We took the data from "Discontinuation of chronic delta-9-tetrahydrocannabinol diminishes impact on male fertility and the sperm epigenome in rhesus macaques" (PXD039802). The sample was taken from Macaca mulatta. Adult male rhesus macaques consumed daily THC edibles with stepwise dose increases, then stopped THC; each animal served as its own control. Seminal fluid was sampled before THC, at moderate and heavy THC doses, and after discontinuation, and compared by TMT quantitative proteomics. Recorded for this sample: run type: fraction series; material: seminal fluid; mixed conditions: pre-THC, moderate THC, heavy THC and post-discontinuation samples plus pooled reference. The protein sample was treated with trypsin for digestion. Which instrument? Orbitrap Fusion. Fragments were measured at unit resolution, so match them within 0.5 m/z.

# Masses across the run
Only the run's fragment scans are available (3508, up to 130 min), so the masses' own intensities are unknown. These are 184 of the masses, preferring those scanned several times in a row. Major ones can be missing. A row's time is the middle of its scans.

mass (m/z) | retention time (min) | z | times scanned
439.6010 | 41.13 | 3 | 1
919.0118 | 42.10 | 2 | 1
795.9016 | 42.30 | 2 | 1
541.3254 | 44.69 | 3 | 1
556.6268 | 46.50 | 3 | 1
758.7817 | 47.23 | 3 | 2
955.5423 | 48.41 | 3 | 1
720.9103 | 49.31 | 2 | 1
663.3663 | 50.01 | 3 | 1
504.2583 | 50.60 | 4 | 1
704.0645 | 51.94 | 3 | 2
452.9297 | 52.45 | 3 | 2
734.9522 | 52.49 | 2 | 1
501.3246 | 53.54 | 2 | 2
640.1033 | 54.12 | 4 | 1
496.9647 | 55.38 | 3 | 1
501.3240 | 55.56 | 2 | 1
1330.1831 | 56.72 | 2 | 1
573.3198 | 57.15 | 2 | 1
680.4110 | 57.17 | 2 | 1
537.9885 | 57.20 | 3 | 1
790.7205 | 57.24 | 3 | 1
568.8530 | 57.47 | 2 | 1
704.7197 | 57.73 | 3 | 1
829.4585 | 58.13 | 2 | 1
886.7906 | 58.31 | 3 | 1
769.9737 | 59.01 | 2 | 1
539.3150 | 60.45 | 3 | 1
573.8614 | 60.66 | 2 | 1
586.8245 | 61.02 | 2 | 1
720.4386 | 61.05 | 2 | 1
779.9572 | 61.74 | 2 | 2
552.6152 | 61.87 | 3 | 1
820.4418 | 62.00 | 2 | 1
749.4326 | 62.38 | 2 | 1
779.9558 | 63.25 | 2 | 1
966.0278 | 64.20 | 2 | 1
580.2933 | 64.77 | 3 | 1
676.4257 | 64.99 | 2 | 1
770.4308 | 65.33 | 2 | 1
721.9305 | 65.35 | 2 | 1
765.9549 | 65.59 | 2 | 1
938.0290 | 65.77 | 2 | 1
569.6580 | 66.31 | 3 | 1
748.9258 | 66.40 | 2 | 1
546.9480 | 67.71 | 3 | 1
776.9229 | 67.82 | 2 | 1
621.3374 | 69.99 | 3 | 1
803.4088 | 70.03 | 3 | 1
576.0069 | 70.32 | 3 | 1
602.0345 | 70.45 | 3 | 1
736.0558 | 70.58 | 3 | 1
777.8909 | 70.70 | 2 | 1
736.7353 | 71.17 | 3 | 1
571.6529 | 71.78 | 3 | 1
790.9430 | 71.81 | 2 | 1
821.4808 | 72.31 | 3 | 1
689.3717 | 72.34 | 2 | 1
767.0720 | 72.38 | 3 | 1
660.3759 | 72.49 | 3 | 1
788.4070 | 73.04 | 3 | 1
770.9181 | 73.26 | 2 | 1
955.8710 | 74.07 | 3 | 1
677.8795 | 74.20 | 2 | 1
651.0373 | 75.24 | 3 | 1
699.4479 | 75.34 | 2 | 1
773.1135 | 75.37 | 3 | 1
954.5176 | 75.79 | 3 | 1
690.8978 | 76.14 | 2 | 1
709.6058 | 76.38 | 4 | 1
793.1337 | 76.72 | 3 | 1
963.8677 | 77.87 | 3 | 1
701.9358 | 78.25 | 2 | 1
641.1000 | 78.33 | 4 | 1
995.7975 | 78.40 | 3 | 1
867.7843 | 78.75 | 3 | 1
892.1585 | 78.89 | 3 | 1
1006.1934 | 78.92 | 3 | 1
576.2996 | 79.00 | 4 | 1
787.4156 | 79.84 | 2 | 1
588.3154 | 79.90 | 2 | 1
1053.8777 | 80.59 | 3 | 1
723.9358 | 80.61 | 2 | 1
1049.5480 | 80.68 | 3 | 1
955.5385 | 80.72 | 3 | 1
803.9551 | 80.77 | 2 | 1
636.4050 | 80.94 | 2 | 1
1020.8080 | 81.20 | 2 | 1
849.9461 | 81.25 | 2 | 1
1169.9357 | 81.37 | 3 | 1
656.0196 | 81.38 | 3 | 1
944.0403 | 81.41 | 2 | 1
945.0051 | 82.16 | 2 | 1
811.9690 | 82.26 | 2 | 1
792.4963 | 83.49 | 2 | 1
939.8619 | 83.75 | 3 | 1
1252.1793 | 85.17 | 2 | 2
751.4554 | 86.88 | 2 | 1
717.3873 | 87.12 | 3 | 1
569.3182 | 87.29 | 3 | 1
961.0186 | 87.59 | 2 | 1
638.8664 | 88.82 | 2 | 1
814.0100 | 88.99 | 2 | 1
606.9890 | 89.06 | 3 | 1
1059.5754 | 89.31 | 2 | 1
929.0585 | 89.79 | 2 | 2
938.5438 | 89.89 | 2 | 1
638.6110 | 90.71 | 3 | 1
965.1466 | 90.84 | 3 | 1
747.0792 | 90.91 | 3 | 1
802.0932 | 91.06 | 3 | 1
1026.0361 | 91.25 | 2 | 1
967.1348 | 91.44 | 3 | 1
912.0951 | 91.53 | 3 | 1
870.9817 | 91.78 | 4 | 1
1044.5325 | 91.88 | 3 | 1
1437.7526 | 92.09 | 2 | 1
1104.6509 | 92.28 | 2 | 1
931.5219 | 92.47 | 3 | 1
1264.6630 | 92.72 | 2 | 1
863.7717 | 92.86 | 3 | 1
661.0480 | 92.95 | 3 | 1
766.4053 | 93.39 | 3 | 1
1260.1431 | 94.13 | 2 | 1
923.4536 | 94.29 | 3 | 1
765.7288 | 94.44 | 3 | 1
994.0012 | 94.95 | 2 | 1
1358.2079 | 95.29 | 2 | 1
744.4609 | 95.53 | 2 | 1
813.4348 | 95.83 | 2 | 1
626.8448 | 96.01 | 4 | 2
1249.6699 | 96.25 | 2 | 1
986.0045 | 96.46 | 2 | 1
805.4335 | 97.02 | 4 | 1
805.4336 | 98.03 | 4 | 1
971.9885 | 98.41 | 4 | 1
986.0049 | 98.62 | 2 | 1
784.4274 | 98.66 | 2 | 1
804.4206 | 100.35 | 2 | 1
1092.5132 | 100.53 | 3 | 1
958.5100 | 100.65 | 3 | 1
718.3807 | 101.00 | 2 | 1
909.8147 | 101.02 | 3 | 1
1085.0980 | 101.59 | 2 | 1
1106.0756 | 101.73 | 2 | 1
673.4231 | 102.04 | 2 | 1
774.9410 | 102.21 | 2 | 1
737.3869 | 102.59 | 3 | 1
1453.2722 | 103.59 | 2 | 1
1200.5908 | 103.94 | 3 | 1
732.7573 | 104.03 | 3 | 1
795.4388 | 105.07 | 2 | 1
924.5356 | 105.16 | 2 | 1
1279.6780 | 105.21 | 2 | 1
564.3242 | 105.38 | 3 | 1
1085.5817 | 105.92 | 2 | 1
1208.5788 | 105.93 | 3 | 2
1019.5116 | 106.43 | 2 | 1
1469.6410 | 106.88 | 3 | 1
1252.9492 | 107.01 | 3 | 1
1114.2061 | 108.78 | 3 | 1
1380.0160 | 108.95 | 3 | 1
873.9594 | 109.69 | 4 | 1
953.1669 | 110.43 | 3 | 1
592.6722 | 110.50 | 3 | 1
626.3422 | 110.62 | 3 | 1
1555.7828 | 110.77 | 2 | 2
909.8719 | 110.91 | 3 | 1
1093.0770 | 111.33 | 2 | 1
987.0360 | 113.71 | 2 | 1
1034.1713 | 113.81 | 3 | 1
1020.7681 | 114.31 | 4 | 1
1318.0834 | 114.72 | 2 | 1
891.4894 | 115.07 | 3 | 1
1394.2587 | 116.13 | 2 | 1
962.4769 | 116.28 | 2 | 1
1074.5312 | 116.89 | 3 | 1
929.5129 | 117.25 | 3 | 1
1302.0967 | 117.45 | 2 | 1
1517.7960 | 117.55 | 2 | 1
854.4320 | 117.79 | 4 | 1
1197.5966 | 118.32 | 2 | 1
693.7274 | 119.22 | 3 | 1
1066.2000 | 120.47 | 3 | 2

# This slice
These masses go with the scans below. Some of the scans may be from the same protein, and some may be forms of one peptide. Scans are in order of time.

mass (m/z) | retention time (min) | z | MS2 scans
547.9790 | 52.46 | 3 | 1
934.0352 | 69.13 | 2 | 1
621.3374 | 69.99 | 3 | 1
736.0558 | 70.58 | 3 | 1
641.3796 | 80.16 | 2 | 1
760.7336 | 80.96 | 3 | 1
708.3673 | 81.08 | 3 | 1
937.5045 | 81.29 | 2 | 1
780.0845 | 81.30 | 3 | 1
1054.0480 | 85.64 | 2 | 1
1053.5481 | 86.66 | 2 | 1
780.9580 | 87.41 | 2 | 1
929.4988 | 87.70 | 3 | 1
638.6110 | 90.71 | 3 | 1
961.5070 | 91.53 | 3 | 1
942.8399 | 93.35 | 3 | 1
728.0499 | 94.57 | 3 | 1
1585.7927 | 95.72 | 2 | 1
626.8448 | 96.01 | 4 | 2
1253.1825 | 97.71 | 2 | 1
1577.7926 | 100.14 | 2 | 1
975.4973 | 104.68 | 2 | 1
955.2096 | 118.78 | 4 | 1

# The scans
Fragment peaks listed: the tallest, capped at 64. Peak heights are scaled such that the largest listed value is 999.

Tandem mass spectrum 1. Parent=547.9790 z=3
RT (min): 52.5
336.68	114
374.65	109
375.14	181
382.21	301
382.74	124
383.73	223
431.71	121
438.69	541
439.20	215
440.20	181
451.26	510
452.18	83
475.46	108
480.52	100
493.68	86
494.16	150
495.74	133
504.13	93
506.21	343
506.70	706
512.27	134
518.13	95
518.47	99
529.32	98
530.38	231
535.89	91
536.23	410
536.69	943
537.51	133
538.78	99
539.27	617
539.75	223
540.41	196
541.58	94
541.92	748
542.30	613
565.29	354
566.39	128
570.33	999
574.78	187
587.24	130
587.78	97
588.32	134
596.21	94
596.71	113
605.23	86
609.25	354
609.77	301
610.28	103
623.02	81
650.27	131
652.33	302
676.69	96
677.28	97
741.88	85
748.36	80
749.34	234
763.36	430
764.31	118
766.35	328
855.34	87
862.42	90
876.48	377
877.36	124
ID: (+304.21)-GQC(+57.02)IINSNK(+304.21) 99%
Source protein: Afamin (AFM, A0A5F7ZHW4)
Labelled peaks: 382.21 is b4²⁺, 383.73 is y4²⁺, 438.69 is b5²⁺, 451.26 is y1, 452.18 is y1 iso1, 495.74 is b6²⁺, 539.27 is b7²⁺, 541.92 is p-H2O³⁺, 565.29 is y2, 566.39 is y2 iso1, 596.21 is b8²⁺, 650.27 is b3, 652.33 is y3, 763.36 is b4, 764.31 is b4 iso1, 766.35 is y4, 876.48 is b5, 877.36 is b5 iso1

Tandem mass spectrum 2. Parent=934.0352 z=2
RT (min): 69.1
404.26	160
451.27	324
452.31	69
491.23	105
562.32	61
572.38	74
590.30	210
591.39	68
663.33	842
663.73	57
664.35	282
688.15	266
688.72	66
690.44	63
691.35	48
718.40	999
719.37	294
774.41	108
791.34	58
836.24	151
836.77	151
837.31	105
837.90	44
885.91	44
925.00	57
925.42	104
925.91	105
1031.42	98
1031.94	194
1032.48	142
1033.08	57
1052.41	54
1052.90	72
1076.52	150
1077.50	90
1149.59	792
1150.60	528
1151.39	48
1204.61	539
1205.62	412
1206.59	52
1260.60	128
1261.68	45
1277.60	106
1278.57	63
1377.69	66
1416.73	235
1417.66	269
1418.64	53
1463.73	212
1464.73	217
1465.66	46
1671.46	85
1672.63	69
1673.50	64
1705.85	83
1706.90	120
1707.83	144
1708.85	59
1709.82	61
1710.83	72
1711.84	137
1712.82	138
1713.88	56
ID: (+304.21)-VSVQPNFQPDK(+304.21) 99%
Source protein: Prostaglandin-H2 D-isomerase (PTGDS, F7EEW0)
Labelled peaks: 404.26 is b1, 451.27 is y1, 452.31 is y1 iso1, 491.23 is b2, 562.32 is a3, 572.38 is b3-H2O, 590.30 is b3, 591.39 is b3 iso1, 663.33 is y3, 690.44 is a4, 718.40 is b4, 719.37 is b4 iso1, 774.41 is y4-NH3, 791.34 is y4, 925.00 is p-H2O²⁺, 1052.41 is y6, 1076.52 is b7, 1077.50 is b7 iso1, 1149.59 is y7, 1150.60 is y7 iso1, 1204.61 is b8, 1205.62 is b8 iso1, 1260.60 is y8-NH3, 1261.68 is y8-NH3 iso1, 1277.60 is y8, 1278.57 is y8 iso1, 1416.73 is b10, 1463.73 is y10, 1464.73 is y10 iso1

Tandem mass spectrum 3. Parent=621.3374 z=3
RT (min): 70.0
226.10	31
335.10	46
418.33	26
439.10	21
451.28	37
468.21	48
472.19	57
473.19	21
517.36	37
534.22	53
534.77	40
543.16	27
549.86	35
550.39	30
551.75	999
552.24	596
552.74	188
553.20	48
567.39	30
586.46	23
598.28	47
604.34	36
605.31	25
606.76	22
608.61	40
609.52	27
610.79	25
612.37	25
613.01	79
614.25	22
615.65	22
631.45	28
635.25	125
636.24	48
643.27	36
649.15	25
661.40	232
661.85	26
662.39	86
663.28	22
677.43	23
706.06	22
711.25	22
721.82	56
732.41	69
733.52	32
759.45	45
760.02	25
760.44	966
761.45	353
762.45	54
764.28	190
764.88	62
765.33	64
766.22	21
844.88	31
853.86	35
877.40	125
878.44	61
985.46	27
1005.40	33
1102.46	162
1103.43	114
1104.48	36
ID: (+304.21)-LVSGVPQLEYHC(+57.02)R 99%
Source protein: Protocadherin Fat 2 (EGK_17044, G7MVN9)
Labelled peaks: 335.10 is y2, 418.33 is b1, 472.19 is y3, 473.19 is y3 iso1, 517.36 is b2, 549.86 is b8²⁺, 551.75 is y8²⁺, 604.34 is b3, 635.25 is y4, 636.24 is y4 iso1, 661.40 is b4, 760.44 is b5, 761.45 is b5 iso1, 764.28 is y5, 877.40 is y6, 878.44 is y6 iso1, 1005.40 is y7, 1102.46 is y8, 1103.43 is y8 iso1

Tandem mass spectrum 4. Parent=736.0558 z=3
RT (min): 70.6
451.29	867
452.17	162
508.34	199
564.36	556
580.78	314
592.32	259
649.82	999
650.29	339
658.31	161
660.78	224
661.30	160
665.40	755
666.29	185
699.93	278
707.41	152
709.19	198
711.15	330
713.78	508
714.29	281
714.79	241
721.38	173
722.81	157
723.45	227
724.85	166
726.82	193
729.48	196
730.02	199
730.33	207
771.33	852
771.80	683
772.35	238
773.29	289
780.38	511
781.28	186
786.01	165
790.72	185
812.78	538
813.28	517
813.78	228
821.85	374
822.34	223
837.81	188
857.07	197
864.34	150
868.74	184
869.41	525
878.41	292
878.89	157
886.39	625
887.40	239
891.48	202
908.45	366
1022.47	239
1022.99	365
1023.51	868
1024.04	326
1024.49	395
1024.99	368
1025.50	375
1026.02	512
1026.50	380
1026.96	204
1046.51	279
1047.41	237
ID: (+304.21)-ASYFIC(+57.02)HDQDTIK(+304.21) 99%
Source protein: Phosphopentomutase (PGM2, H9EV43)
Labelled peaks: 451.29 is y1, 452.17 is y1 iso1, 564.36 is y2, 580.78 is y7²⁺, 592.32 is b7²⁺, 649.82 is b8²⁺, 660.78 is y8²⁺, 665.40 is y3, 666.29 is y3 iso1, 713.78 is b9²⁺, 730.33 is p-H2O³⁺, 771.33 is b10²⁺, 773.29 is b4, 780.38 is y4, 781.28 is y4 iso1, 821.85 is b11²⁺, 878.41 is b12²⁺, 886.39 is b5, 887.40 is b5 iso1, 891.48 is y5-NH3, 908.45 is y5, 1023.51 is y6, 1046.51 is b6

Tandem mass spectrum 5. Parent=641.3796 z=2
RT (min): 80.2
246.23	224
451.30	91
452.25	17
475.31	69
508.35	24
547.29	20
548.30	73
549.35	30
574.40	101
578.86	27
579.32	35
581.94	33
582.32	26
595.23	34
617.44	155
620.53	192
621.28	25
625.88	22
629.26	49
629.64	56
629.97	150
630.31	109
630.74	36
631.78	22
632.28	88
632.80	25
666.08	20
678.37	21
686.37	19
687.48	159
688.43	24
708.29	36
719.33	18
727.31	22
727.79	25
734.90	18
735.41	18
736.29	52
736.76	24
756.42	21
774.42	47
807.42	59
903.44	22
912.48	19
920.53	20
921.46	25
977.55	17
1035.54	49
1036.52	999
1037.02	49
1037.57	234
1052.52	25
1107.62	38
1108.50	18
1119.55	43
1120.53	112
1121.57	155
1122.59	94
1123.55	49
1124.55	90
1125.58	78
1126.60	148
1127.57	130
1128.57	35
ID: (+304.21)-GIVISFDAR 99%
Source protein: Phosphopentomutase (PGM2, H9EV43)
Labelled peaks: 246.23 is y2, 475.31 is b2, 508.35 is y4, 574.40 is b3, 595.23 is y5, 632.28 is p-H2O²⁺, 687.48 is b4, 688.43 is b4 iso1, 708.29 is y6, 756.42 is b5-H2O, 774.42 is b5, 807.42 is y7, 920.53 is y8, 921.46 is b6, 1036.52 is b7, 1107.62 is b8, 1108.50 is b8 iso1

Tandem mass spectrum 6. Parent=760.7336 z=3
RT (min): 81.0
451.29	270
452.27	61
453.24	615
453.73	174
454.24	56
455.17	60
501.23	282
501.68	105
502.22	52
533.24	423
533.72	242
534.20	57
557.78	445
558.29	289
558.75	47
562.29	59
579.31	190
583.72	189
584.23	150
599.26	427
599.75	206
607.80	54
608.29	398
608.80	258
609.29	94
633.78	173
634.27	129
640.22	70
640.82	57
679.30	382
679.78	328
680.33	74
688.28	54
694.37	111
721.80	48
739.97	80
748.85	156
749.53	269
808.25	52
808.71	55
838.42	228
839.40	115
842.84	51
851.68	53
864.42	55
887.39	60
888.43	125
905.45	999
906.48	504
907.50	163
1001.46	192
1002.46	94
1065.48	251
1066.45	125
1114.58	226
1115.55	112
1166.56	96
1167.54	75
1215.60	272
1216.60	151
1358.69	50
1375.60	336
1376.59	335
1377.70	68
ID: (+304.21)-YEIQYLTC(+57.02)PNDQK(+304.21) 99%
Source protein: Beta-defensin (DEFB116, F7CK84)
Labelled peaks: 451.29 is y1, 452.27 is y1 iso1, 453.24 is y5²⁺, 501.23 is b5²⁺, 533.24 is y6²⁺, 557.78 is b6²⁺, 562.29 is y2-NH3, 579.31 is y2, 583.72 is y7²⁺, 599.26 is b7-H2O²⁺, 608.29 is b7²⁺, 640.22 is y8²⁺, 679.30 is b8-H2O²⁺, 688.28 is b8²⁺, 694.37 is y3, 721.80 is y9²⁺, 838.42 is b4, 839.40 is b4 iso1, 887.39 is y5-H2O, 888.43 is y5-NH3, 905.45 is y5, 906.48 is y5 iso1, 1001.46 is b5, 1002.46 is b5 iso1, 1065.48 is y6, 1066.45 is y6 iso1, 1114.58 is b6, 1115.55 is b6 iso1, 1166.56 is y7, 1167.54 is y7 iso1, 1215.60 is b7, 1216.60 is b7 iso1, 1358.69 is b8-NH3, 1375.60 is b8, 1376.59 is b8 iso1

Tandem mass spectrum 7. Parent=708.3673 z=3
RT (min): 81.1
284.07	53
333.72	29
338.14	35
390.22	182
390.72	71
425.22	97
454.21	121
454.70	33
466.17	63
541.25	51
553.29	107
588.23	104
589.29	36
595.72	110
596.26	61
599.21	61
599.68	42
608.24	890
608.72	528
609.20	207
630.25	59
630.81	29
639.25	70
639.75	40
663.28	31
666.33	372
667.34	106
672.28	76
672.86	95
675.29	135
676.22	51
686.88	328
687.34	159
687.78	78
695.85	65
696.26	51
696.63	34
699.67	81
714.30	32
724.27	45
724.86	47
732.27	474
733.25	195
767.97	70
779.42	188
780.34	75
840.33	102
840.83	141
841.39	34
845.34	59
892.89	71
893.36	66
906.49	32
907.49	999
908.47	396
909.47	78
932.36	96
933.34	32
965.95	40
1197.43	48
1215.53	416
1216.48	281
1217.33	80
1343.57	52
ID: (+304.21)-TM(+15.99)LLQPGESLGSYSYR isolated at M+1 99%
Source protein: Prostaglandin-H2 D-isomerase (PTGDS, F7EEW0)
Labelled peaks: 338.14 is y2, 390.22 is b4²⁺, 425.22 is y3, 454.21 is b5²⁺, 553.29 is b2, 588.23 is y4, 589.29 is y4 iso1, 595.72 is b8²⁺, 599.21 is y11-H2O²⁺, 608.24 is y11²⁺, 630.25 is b9-H2O²⁺, 639.25 is b9²⁺, 663.28 is y12-H2O²⁺, 666.33 is b3, 667.34 is b3 iso1, 672.28 is y12²⁺, 675.29 is y5, 676.22 is y5 iso1, 686.88 is b10-H2O²⁺, 695.85 is b10²⁺, 714.30 is y6-H2O, 724.27 is b11²⁺, 732.27 is y6, 733.25 is y6 iso1, 767.97 is b12²⁺, 779.42 is b4, 780.34 is b4 iso1, 840.33 is b13-H2O²⁺, 845.34 is y7, 892.89 is b14²⁺, 907.49 is b5, 908.47 is b5 iso1, 932.36 is y8, 933.34 is y8 iso1, 1215.53 is y11, 1216.48 is y11 iso1, 1343.57 is y12

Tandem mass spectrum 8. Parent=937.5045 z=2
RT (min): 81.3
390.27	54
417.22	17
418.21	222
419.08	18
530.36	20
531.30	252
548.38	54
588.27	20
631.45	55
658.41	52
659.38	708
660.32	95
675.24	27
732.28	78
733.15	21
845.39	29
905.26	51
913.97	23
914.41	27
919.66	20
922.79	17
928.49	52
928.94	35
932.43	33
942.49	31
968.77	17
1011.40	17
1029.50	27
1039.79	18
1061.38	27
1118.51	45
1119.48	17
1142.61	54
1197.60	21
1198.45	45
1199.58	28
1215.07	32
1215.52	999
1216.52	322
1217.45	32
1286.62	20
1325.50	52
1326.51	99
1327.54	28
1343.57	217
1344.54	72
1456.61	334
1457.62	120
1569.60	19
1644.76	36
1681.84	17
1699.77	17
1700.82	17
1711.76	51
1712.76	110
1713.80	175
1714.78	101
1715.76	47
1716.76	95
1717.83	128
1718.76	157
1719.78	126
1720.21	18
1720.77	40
ID: (+304.21)-LLQPGESLGSYSYR 99%
Source protein: Prostaglandin-H2 D-isomerase (PTGDS, F7EEW0)
Labelled peaks: 390.27 is a1, 418.21 is b1, 419.08 is b1 iso1, 531.30 is b2, 588.27 is y4, 631.45 is a3, 659.38 is b3, 660.32 is b3 iso1, 675.24 is y5, 732.28 is y6, 733.15 is y6 iso1, 845.39 is y7, 928.49 is p-H2O²⁺, 932.43 is y8, 942.49 is b6, 1029.50 is b7, 1061.38 is y9, 1118.51 is y10, 1119.48 is y10 iso1, 1142.61 is b8, 1197.60 is y11-H2O, 1198.45 is y11-NH3, 1215.52 is y11, 1216.52 is y11 iso1, 1286.62 is b10, 1325.50 is y12-H2O, 1326.51 is y12-NH3, 1327.54 is y12-NH3 iso1, 1343.57 is y12, 1344.54 is y12 iso1, 1456.61 is y13, 1457.62 is y13 iso1, 1681.84 is b13-H2O, 1699.77 is b13, 1700.82 is b13 iso1

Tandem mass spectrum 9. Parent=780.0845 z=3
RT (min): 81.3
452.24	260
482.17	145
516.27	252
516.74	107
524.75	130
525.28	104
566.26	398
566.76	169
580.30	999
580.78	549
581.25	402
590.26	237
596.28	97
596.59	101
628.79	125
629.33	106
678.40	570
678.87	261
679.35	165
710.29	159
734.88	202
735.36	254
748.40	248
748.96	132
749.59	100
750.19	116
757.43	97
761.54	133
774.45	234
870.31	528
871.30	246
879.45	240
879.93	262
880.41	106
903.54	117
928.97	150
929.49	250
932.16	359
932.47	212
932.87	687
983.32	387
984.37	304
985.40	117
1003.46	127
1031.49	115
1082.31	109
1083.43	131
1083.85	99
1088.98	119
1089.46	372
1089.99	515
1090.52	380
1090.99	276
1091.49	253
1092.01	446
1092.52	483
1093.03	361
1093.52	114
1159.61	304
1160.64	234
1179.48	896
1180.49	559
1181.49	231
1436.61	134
ID: (+304.21)-RTVIEQQPVLC(+57.02)EVFC(+57.02)R 99%
Source protein: Glutathione hydrolase (LOC700936, A0A5F7ZVA7)
Labelled peaks: 452.24 is b5²⁺, 482.17 is y3, 516.27 is b6²⁺, 580.30 is b7²⁺, 581.25 is y4, 590.26 is y9²⁺, 628.79 is b8²⁺, 678.40 is b9²⁺, 710.29 is y5, 735.36 is b10²⁺, 757.43 is b4-NH3, 774.45 is b4, 870.31 is y6, 871.30 is y6 iso1, 879.45 is b12²⁺, 903.54 is b5, 929.49 is b13²⁺, 983.32 is y7, 984.37 is y7 iso1, 1031.49 is b6, 1159.61 is b7, 1160.64 is b7 iso1, 1179.48 is y9, 1180.49 is y9 iso1

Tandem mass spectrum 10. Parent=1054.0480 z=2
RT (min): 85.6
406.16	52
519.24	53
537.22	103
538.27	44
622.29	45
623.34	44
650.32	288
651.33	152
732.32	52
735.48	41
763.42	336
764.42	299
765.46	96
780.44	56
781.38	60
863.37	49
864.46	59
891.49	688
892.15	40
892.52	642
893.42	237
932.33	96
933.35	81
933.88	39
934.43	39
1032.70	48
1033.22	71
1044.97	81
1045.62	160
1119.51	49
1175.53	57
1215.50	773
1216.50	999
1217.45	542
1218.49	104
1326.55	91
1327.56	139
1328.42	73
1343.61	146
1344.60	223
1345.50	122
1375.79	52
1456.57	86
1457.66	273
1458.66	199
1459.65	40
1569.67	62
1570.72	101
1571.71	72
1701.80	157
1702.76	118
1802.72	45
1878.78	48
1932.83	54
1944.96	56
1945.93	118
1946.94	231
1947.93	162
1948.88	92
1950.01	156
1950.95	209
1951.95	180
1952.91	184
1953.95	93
ID: not identified

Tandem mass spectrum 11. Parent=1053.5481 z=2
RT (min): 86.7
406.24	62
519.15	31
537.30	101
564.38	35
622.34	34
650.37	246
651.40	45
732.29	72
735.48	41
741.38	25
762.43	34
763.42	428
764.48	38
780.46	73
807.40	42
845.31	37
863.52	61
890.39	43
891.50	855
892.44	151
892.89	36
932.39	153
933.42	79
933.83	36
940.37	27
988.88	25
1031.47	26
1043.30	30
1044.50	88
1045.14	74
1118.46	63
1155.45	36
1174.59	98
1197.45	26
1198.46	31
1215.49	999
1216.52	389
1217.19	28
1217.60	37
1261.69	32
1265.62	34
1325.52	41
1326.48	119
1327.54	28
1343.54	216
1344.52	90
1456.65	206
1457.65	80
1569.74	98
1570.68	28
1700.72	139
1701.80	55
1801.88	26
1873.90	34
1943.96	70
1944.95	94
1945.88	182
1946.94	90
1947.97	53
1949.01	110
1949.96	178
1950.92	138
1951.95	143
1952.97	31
Against scan 8, this peptide measures about 232.09 Da heavier. Shared peaks include scan 8's y6, y7, y8, y10, y11, y12 and y13. Moved by the same mass: scan 8's b1 to 650.37 (b3 here), b2 to 763.42 (b4 here), b3 to 891.50 (b5 here), b6 to 1174.59 (b8 here), b7 to 1261.69 (b9 here).
ID: (+304.21)-TMLLQPGESLGSYSYR 99%
Source protein: Prostaglandin-H2 D-isomerase (PTGDS, F7EEW0)
Labelled peaks: 406.24 is b1, 519.15 is b2-H2O, 537.30 is b2, 622.34 is a3, 650.37 is b3, 651.40 is b3 iso1, 732.29 is y6, 735.48 is a4, 763.42 is b4, 764.48 is b4 iso1, 845.31 is y7, 863.52 is a5, 891.50 is b5, 892.44 is b5 iso1, 932.39 is y8, 933.42 is y8 iso1, 1044.50 is p-H2O²⁺, 1118.46 is y10, 1174.59 is b8, 1197.45 is y11-H2O, 1198.46 is y11-NH3, 1215.49 is y11, 1216.52 is y11 iso1, 1261.69 is b9, 1325.52 is y12-H2O, 1326.48 is y12-NH3, 1327.54 is y12-NH3 iso1, 1343.54 is y12, 1344.52 is y12 iso1, 1456.65 is y13, 1457.65 is y13 iso1, 1569.74 is y14, 1570.68 is y14 iso1, 1700.72 is y15, 1701.80 is y15 iso1

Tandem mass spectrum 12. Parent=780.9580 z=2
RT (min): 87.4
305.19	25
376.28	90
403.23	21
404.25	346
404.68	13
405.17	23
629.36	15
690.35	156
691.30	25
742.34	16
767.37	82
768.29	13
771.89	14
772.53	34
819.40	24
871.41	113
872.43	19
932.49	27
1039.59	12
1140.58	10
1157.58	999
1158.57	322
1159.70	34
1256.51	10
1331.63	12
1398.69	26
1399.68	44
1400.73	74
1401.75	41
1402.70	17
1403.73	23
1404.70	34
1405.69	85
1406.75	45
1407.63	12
ID: (+304.21)-VPQLEPAFLSR 99%
Source protein: Lipocalin 9 (LCN9, F7FKD8)
Labelled peaks: 376.28 is a1, 404.25 is b1, 629.36 is b3, 690.35 is y6, 691.30 is y6 iso1, 819.40 is y7, 871.41 is b5, 872.43 is b5 iso1, 932.49 is y8, 1039.59 is b7, 1140.58 is y10-NH3, 1157.58 is y10, 1158.57 is y10 iso1

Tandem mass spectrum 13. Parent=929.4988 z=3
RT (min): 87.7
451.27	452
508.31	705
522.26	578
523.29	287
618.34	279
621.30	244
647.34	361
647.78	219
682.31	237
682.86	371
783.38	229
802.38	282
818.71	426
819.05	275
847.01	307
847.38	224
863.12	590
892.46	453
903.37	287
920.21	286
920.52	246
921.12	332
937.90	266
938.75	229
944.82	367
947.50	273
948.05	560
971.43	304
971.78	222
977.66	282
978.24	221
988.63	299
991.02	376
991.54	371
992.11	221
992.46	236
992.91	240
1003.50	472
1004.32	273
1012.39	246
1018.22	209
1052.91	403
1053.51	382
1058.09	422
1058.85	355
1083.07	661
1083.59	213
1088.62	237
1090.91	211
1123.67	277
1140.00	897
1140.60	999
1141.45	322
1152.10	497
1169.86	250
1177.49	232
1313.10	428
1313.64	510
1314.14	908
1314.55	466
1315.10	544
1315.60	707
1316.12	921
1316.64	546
ID: (+304.21)-TVIEQQPVLC(+57.02)EVFC(+57.02)RDGK(+304.21) 90%
Source protein: Glutathione hydrolase (LOC700936, A0A5F7ZVA7)
Labelled peaks: 451.27 is y1, 508.31 is y2, 618.34 is b3, 892.46 is y12²⁺, 947.50 is y13-H2O²⁺, 1003.50 is b6, 1004.32 is b6 iso1, 1083.59 is b7-NH3, 1140.00 is b16²⁺

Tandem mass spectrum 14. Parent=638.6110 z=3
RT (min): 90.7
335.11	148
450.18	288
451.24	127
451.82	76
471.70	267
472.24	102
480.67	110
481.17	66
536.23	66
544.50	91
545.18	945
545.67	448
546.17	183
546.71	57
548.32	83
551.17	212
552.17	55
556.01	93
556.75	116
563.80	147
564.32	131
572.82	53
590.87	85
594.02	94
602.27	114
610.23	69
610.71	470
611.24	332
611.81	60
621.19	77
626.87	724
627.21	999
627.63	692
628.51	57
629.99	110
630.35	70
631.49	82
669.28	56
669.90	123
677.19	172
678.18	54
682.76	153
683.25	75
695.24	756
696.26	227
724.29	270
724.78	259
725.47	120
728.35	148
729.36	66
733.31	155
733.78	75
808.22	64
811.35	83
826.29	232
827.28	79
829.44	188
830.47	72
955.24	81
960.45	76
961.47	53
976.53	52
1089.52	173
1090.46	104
ID: unknown

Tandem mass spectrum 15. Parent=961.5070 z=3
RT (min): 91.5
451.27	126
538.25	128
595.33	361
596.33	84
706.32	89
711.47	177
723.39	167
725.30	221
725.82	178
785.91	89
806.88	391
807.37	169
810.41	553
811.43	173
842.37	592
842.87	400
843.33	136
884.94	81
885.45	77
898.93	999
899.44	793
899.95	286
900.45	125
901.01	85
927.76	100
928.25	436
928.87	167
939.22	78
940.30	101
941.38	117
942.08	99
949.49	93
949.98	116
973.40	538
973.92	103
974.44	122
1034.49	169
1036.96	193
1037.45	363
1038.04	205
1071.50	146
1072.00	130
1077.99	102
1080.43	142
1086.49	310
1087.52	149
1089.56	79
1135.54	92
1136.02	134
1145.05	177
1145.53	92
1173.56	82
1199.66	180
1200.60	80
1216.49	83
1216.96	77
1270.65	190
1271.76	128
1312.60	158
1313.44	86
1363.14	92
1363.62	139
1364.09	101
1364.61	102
ID: (+304.21)-VSVVETDYDHYALLYSQGSK(+304.21) 99%
Source protein: Prostaglandin-H2 D-isomerase (PTGDS, F7EEW0)
Labelled peaks: 451.27 is y1, 538.25 is y2, 595.33 is y3, 596.33 is y3 iso1, 706.32 is y4-NH3, 723.39 is y4, 725.30 is b10²⁺, 785.91 is y11²⁺, 806.88 is b11²⁺, 810.41 is y5, 811.43 is y5 iso1, 842.37 is b12²⁺, 898.93 is b13²⁺, 973.40 is y6, 1034.49 is b7, 1037.45 is b15²⁺, 1071.50 is b16-H2O²⁺, 1080.43 is b16²⁺, 1086.49 is y7, 1087.52 is y7 iso1, 1135.54 is b17-H2O²⁺, 1145.05 is b17²⁺, 1173.56 is b18²⁺, 1199.66 is y8, 1200.60 is y8 iso1, 1216.49 is b19²⁺, 1270.65 is y9, 1271.76 is y9 iso1, 1312.60 is b9, 1313.44 is b9 iso1

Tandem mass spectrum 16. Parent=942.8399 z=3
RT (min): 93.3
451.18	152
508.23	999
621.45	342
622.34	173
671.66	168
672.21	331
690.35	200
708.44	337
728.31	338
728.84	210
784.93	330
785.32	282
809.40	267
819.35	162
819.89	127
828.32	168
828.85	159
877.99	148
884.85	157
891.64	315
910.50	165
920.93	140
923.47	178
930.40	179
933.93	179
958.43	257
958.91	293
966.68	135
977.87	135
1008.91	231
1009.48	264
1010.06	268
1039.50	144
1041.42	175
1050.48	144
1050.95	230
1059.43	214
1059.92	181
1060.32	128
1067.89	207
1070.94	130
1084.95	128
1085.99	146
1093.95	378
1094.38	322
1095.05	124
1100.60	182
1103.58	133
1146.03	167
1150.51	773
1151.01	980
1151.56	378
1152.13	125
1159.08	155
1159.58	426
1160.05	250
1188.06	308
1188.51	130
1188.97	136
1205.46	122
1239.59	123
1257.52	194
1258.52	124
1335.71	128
ID: not identified

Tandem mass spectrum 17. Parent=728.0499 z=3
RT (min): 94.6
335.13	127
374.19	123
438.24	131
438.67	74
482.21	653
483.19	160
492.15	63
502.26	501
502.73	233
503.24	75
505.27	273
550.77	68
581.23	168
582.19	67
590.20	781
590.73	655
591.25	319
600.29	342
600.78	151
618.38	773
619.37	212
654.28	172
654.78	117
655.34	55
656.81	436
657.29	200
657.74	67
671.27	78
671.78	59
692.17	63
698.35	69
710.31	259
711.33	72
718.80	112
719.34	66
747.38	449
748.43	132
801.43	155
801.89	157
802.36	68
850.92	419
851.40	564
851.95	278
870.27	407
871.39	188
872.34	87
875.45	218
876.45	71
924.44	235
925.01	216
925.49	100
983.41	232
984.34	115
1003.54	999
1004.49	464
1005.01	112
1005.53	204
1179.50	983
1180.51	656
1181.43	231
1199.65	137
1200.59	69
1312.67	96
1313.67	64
Against scan 9, this peptide measures about 156.10 Da lighter. The peaks in common include scan 9's y3, y4, y5, y6, y7, y9 and y9²⁺. Shifted by that mass, divided by the ion's charge: that scan's b4 to 618.38 (b3 here), b5 to 747.38 (b4 here), b5²⁺ to 374.19 (b4²⁺ here), b6 to 875.45 (b5 here), b7 to 1003.54 (b6 here).
ID: (+304.21)-TVIEQQPVLC(+57.02)EVFC(+57.02)R 99%
Source protein: Glutathione hydrolase (LOC700936, A0A5F7ZVA7)
Labelled peaks: 335.13 is y2, 374.19 is b4²⁺, 482.21 is y3, 483.19 is y3 iso1, 492.15 is y7²⁺, 502.26 is b6²⁺, 505.27 is b2, 550.77 is b7²⁺, 581.23 is y4, 582.19 is y4 iso1, 590.20 is y9²⁺, 600.29 is b8²⁺, 618.38 is b3, 619.37 is b3 iso1, 654.28 is y10²⁺, 656.81 is b9²⁺, 710.31 is y5, 711.33 is y5 iso1, 718.80 is y11²⁺, 719.34 is a4, 747.38 is b4, 748.43 is b4 iso1, 801.89 is b11²⁺, 851.40 is b12²⁺, 870.27 is y6, 871.39 is y6 iso1, 875.45 is b5, 876.45 is b5 iso1, 924.44 is b13²⁺, 983.41 is y7, 984.34 is y7 iso1, 1003.54 is b6, 1005.01 is b14²⁺, 1179.50 is y9, 1180.51 is y9 iso1, 1199.65 is b8, 1200.59 is b8 iso1, 1312.67 is b9, 1313.67 is b9 iso1

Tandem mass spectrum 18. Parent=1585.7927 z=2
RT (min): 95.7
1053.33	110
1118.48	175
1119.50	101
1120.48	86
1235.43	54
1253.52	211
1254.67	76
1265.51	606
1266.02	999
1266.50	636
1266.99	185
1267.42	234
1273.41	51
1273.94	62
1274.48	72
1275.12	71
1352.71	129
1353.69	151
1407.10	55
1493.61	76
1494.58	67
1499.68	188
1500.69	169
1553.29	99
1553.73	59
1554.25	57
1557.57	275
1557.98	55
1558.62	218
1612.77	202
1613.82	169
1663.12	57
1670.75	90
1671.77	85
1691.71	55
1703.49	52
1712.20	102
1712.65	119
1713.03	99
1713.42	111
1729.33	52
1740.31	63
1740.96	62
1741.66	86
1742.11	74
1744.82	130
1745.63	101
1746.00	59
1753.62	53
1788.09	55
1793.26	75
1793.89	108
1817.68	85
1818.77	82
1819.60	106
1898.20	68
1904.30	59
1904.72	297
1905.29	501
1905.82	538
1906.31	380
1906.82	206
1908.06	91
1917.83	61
ID: (+304.21)-AQGFTEDSIVFLPQTDK(+304.21)C(+57.02)M(+15.99)TEQ isolated at M+1 55%
Source protein: Prostaglandin-H2 D-isomerase (PTGDS, F7EEW0), if the peptide is right
Labelled peaks: 1053.33 is b7, 1253.52 is b9, 1254.67 is b9 iso1, 1352.71 is b10, 1499.68 is b11, 1500.69 is b11 iso1, 1557.57 is y10, 1612.77 is b12, 1613.82 is b12 iso1, 1670.75 is y11, 1671.77 is y11 iso1, 1691.71 is b13-H2O, 1817.68 is y12, 1818.77 is y12 iso1

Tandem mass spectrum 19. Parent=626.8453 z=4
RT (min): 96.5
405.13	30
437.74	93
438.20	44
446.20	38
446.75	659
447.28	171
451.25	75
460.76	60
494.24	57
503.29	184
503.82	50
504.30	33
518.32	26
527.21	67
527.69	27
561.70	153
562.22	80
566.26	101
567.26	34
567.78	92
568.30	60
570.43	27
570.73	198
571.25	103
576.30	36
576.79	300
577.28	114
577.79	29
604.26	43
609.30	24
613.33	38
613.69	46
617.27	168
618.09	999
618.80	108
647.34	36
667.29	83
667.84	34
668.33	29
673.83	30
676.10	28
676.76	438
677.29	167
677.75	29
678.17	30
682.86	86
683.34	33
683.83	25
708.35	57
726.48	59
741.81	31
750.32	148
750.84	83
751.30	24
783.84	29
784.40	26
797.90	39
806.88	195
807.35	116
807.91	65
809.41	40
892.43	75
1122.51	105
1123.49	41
ID: (+304.21)-AQGFTEDSIVFLPQTDK(+304.21) 99%
Source protein: Prostaglandin-H2 D-isomerase (PTGDS, F7EEW0)
Labelled peaks: 446.75 is y5²⁺, 451.25 is y1, 503.29 is y6²⁺, 561.70 is b8-H2O²⁺, 566.26 is y2, 567.26 is y2 iso1, 570.73 is b8²⁺, 576.79 is y7²⁺, 617.27 is y8-H2O²⁺, 667.29 is y3, 676.76 is b10²⁺, 682.86 is y9²⁺, 708.35 is b4, 726.48 is y10²⁺, 750.32 is b11²⁺, 783.84 is y11²⁺, 806.88 is b12²⁺, 809.41 is b5, 892.43 is y5, 1122.51 is b8-H2O

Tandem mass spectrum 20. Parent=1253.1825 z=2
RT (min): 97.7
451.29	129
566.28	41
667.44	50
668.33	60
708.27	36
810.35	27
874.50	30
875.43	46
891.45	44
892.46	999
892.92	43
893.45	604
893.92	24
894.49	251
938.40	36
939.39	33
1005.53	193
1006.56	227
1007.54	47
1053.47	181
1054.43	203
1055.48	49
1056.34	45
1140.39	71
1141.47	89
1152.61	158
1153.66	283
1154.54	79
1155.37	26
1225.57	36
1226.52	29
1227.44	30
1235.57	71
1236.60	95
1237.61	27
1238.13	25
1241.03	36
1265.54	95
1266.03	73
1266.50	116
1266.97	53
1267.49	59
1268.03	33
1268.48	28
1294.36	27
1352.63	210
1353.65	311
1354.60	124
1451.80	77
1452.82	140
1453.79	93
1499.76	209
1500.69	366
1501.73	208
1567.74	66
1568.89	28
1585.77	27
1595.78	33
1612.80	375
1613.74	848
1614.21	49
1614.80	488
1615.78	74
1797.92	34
ID: (+304.21)-AQGFTEDSIVFLPQTDK(+304.21) isolated at M+1 85%
Source protein: Prostaglandin-H2 D-isomerase (PTGDS, F7EEW0)
Labelled peaks: 451.29 is y1, 566.28 is y2, 667.44 is y3, 708.27 is b4, 874.50 is y5-H2O, 875.43 is y5-NH3, 892.46 is y5, 938.40 is b6, 1005.53 is y6, 1053.47 is b7, 1140.39 is b8, 1152.61 is y7, 1225.57 is a9, 1235.57 is b9-H2O, 1236.60 is b9-NH3, 1237.61 is b9-NH3 iso1, 1352.63 is b10, 1451.80 is y10, 1499.76 is b11, 1595.78 is b12-NH3, 1612.80 is b12

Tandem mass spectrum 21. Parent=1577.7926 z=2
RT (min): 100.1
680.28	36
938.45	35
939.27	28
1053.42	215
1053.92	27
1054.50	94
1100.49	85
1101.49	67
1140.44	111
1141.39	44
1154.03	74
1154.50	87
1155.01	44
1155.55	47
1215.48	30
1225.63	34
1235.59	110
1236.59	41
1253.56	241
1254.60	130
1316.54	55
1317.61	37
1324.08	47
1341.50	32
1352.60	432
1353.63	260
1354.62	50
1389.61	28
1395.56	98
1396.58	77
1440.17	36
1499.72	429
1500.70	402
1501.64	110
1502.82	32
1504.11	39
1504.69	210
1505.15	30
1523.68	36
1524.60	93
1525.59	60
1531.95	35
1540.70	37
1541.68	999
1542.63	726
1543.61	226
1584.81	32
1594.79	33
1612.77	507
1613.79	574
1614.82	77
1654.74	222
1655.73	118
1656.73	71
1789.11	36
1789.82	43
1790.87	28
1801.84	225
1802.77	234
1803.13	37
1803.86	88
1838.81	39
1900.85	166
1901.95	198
ID: (+304.21)-AQGFTEDSIVFLPQTDK(+304.21)C(+57.02)MTEQ isolated at M+1 65% or (+304.21)-AQGFTEDSIVFLPQ(+0.98)TDK(+304.21)C(+57.02)MTEQ 30%
Source protein: Prostaglandin-H2 D-isomerase (PTGDS, F7EEW0)
Labelled peaks (first sequence): 680.28 is a4, 938.45 is b6, 1053.42 is b7, 1100.49 is y6, 1101.49 is y6 iso1, 1140.44 is b8, 1141.39 is b8 iso1, 1215.48 is y7, 1225.63 is a9, 1235.59 is b9-H2O, 1253.56 is b9, 1254.60 is b9 iso1, 1316.54 is y8, 1317.61 is y8 iso1, 1352.60 is b10, 1353.63 is b10 iso1, 1499.72 is b11, 1500.70 is b11 iso1, 1504.69 is b21²⁺, 1523.68 is y10-H2O, 1524.60 is y10-NH3, 1525.59 is y10-NH3 iso1, 1541.68 is y10, 1542.63 is y10 iso1, 1584.81 is a12, 1594.79 is b12-H2O, 1612.77 is b12, 1613.79 is b12 iso1, 1654.74 is y11, 1655.73 is y11 iso1, 1801.84 is y12, 1802.77 is y12 iso1, 1900.85 is y13, 1901.95 is y13 iso1

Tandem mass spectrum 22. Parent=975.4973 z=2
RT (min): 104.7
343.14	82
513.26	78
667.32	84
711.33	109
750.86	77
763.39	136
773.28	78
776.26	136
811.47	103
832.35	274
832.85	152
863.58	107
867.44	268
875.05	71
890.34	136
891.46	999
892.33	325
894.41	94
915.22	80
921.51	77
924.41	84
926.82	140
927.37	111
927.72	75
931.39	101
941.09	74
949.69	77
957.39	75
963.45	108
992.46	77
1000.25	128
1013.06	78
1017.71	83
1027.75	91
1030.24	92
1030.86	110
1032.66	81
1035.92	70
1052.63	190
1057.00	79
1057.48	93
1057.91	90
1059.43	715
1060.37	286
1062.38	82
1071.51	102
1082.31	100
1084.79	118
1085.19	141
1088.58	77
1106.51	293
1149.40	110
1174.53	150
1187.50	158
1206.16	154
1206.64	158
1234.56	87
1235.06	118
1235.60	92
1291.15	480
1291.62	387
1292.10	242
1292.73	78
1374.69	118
Compared with scan 11, the neutral mass is about 156.10 Da lighter. Shared peaks include scan 11's b4, b5 and b8. Moved by the same mass: scan 11's y8 to 776.26 (y7 here), y11 to 1059.43 (y10 here), y12 to 1187.50 (y11 here).
ID: (+304.21)-TMLLQPGESLGSYSY 55%
Source protein: Prostaglandin-H2 D-isomerase (PTGDS, F7EEW0), if the peptide is right
Labelled peaks: 763.39 is b4, 776.26 is y7, 891.46 is b5, 892.33 is b5 iso1, 1059.43 is y10, 1060.37 is y10 iso1, 1174.53 is b8, 1187.50 is y11, 1374.69 is b10

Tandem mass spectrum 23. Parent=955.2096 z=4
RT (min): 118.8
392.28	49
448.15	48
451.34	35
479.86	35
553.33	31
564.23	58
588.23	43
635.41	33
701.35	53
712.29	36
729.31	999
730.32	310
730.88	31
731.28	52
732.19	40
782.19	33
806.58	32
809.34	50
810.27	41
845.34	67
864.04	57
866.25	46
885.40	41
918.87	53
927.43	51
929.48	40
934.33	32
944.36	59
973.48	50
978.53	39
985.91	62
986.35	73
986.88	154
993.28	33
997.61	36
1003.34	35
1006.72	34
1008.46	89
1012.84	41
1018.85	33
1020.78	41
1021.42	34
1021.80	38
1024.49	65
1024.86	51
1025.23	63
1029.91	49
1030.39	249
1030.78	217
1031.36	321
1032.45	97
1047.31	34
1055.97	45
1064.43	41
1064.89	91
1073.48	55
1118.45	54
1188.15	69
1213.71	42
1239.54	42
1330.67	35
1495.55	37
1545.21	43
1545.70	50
ID: (+304.21)-SPVSGILFNDEMDDFSSPSITNQFGVPPSPANF 90%
Source protein: Glutathione hydrolase (LOC700936, A0A5F7ZVA7)
Labelled peaks: 392.28 is b1, 448.15 is y4, 588.23 is b3, 712.29 is y7-NH3, 729.31 is y7, 730.32 is y7 iso1, 845.34 is b6, 885.40 is y9, 986.88 is b15²⁺, 1030.39 is b16²⁺, 1064.89 is b17-H2O²⁺ or b17-NH3²⁺, 1073.48 is b17²⁺, 1545.21 is b26²⁺

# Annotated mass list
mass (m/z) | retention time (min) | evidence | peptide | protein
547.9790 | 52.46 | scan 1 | (+304.21)-GQC(+57.02)IINSNK(+304.21) | AFM
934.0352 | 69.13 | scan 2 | (+304.21)-VSVQPNFQPDK(+304.21) | PTGDS
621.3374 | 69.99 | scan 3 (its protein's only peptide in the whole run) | (+304.21)-LVSGVPQLEYHC(+57.02)R | Protocadherin Fat 2 (G7MVN9) (rests on one peptide)
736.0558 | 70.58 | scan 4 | (+304.21)-ASYFIC(+57.02)HDQDTIK(+304.21) | PGM2
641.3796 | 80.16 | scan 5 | (+304.21)-GIVISFDAR | PGM2
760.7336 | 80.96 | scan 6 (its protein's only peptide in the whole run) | (+304.21)-YEIQYLTC(+57.02)PNDQK(+304.21) | DEFB116 (rests on one peptide)
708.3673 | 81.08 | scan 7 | (+304.21)-TM(+15.99)LLQPGESLGSYSYR isolated at M+1 | PTGDS
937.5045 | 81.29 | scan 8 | (+304.21)-LLQPGESLGSYSYR | PTGDS
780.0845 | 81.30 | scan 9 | (+304.21)-RTVIEQQPVLC(+57.02)EVFC(+57.02)R | Glutathione hydrolase (A0A5F7ZVA7)
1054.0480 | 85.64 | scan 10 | unlabelled | -
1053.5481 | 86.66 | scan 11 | (+304.21)-TMLLQPGESLGSYSYR | PTGDS
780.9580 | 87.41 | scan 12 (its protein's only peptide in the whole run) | (+304.21)-VPQLEPAFLSR | LCN9 (rests on one peptide)
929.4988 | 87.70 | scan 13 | (+304.21)-TVIEQQPVLC(+57.02)EVFC(+57.02)RDGK(+304.21) | Glutathione hydrolase (A0A5F7ZVA7)
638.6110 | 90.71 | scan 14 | unlabelled | -
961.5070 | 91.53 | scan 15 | (+304.21)-VSVVETDYDHYALLYSQGSK(+304.21) | PTGDS
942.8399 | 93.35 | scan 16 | unlabelled | -
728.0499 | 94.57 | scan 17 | (+304.21)-TVIEQQPVLC(+57.02)EVFC(+57.02)R | Glutathione hydrolase (A0A5F7ZVA7)
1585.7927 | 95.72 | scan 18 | (+304.21)-AQGFTEDSIVFLPQTDK(+304.21)C(+57.02)M(+15.99)TEQ isolated at M+1 (uncertain) | PTGDS, if the peptide is right
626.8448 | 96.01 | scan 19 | (+304.21)-AQGFTEDSIVFLPQTDK(+304.21) | PTGDS
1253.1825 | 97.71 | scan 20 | (+304.21)-AQGFTEDSIVFLPQTDK(+304.21) isolated at M+1 | PTGDS
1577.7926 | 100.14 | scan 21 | (+304.21)-AQGFTEDSIVFLPQTDK(+304.21)C(+57.02)MTEQ isolated at M+1 (uncertain) | PTGDS
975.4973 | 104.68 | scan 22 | (+304.21)-TMLLQPGESLGSYSY (uncertain) | PTGDS, if the peptide is right
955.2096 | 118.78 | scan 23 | (+304.21)-SPVSGILFNDEMDDFSSPSITNQFGVPPSPANF | Glutathione hydrolase (A0A5F7ZVA7)

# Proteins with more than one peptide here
- Scans 2, 7, 8, 11, 15, 19, 20 and 21: 6 peptides of Prostaglandin-H2 D-isomerase (PTGDS, F7EEW0). These scans cover residues 28-38, 93-108, 118-137 and 169-190 of its 190 residues. Scans 18 and 22 may belong here too.
- Scans 4 and 5: 2 peptides of Phosphopentomutase (PGM2, H9EV43). These scans cover residues 100-108 and 479-491 of its 612 residues.
- Scans 9, 13, 17 and 23: 4 peptides of Glutathione hydrolase (LOC700936, A0A5F7ZVA7). These scans cover residues 177-195 and 405-437 of its 564 residues.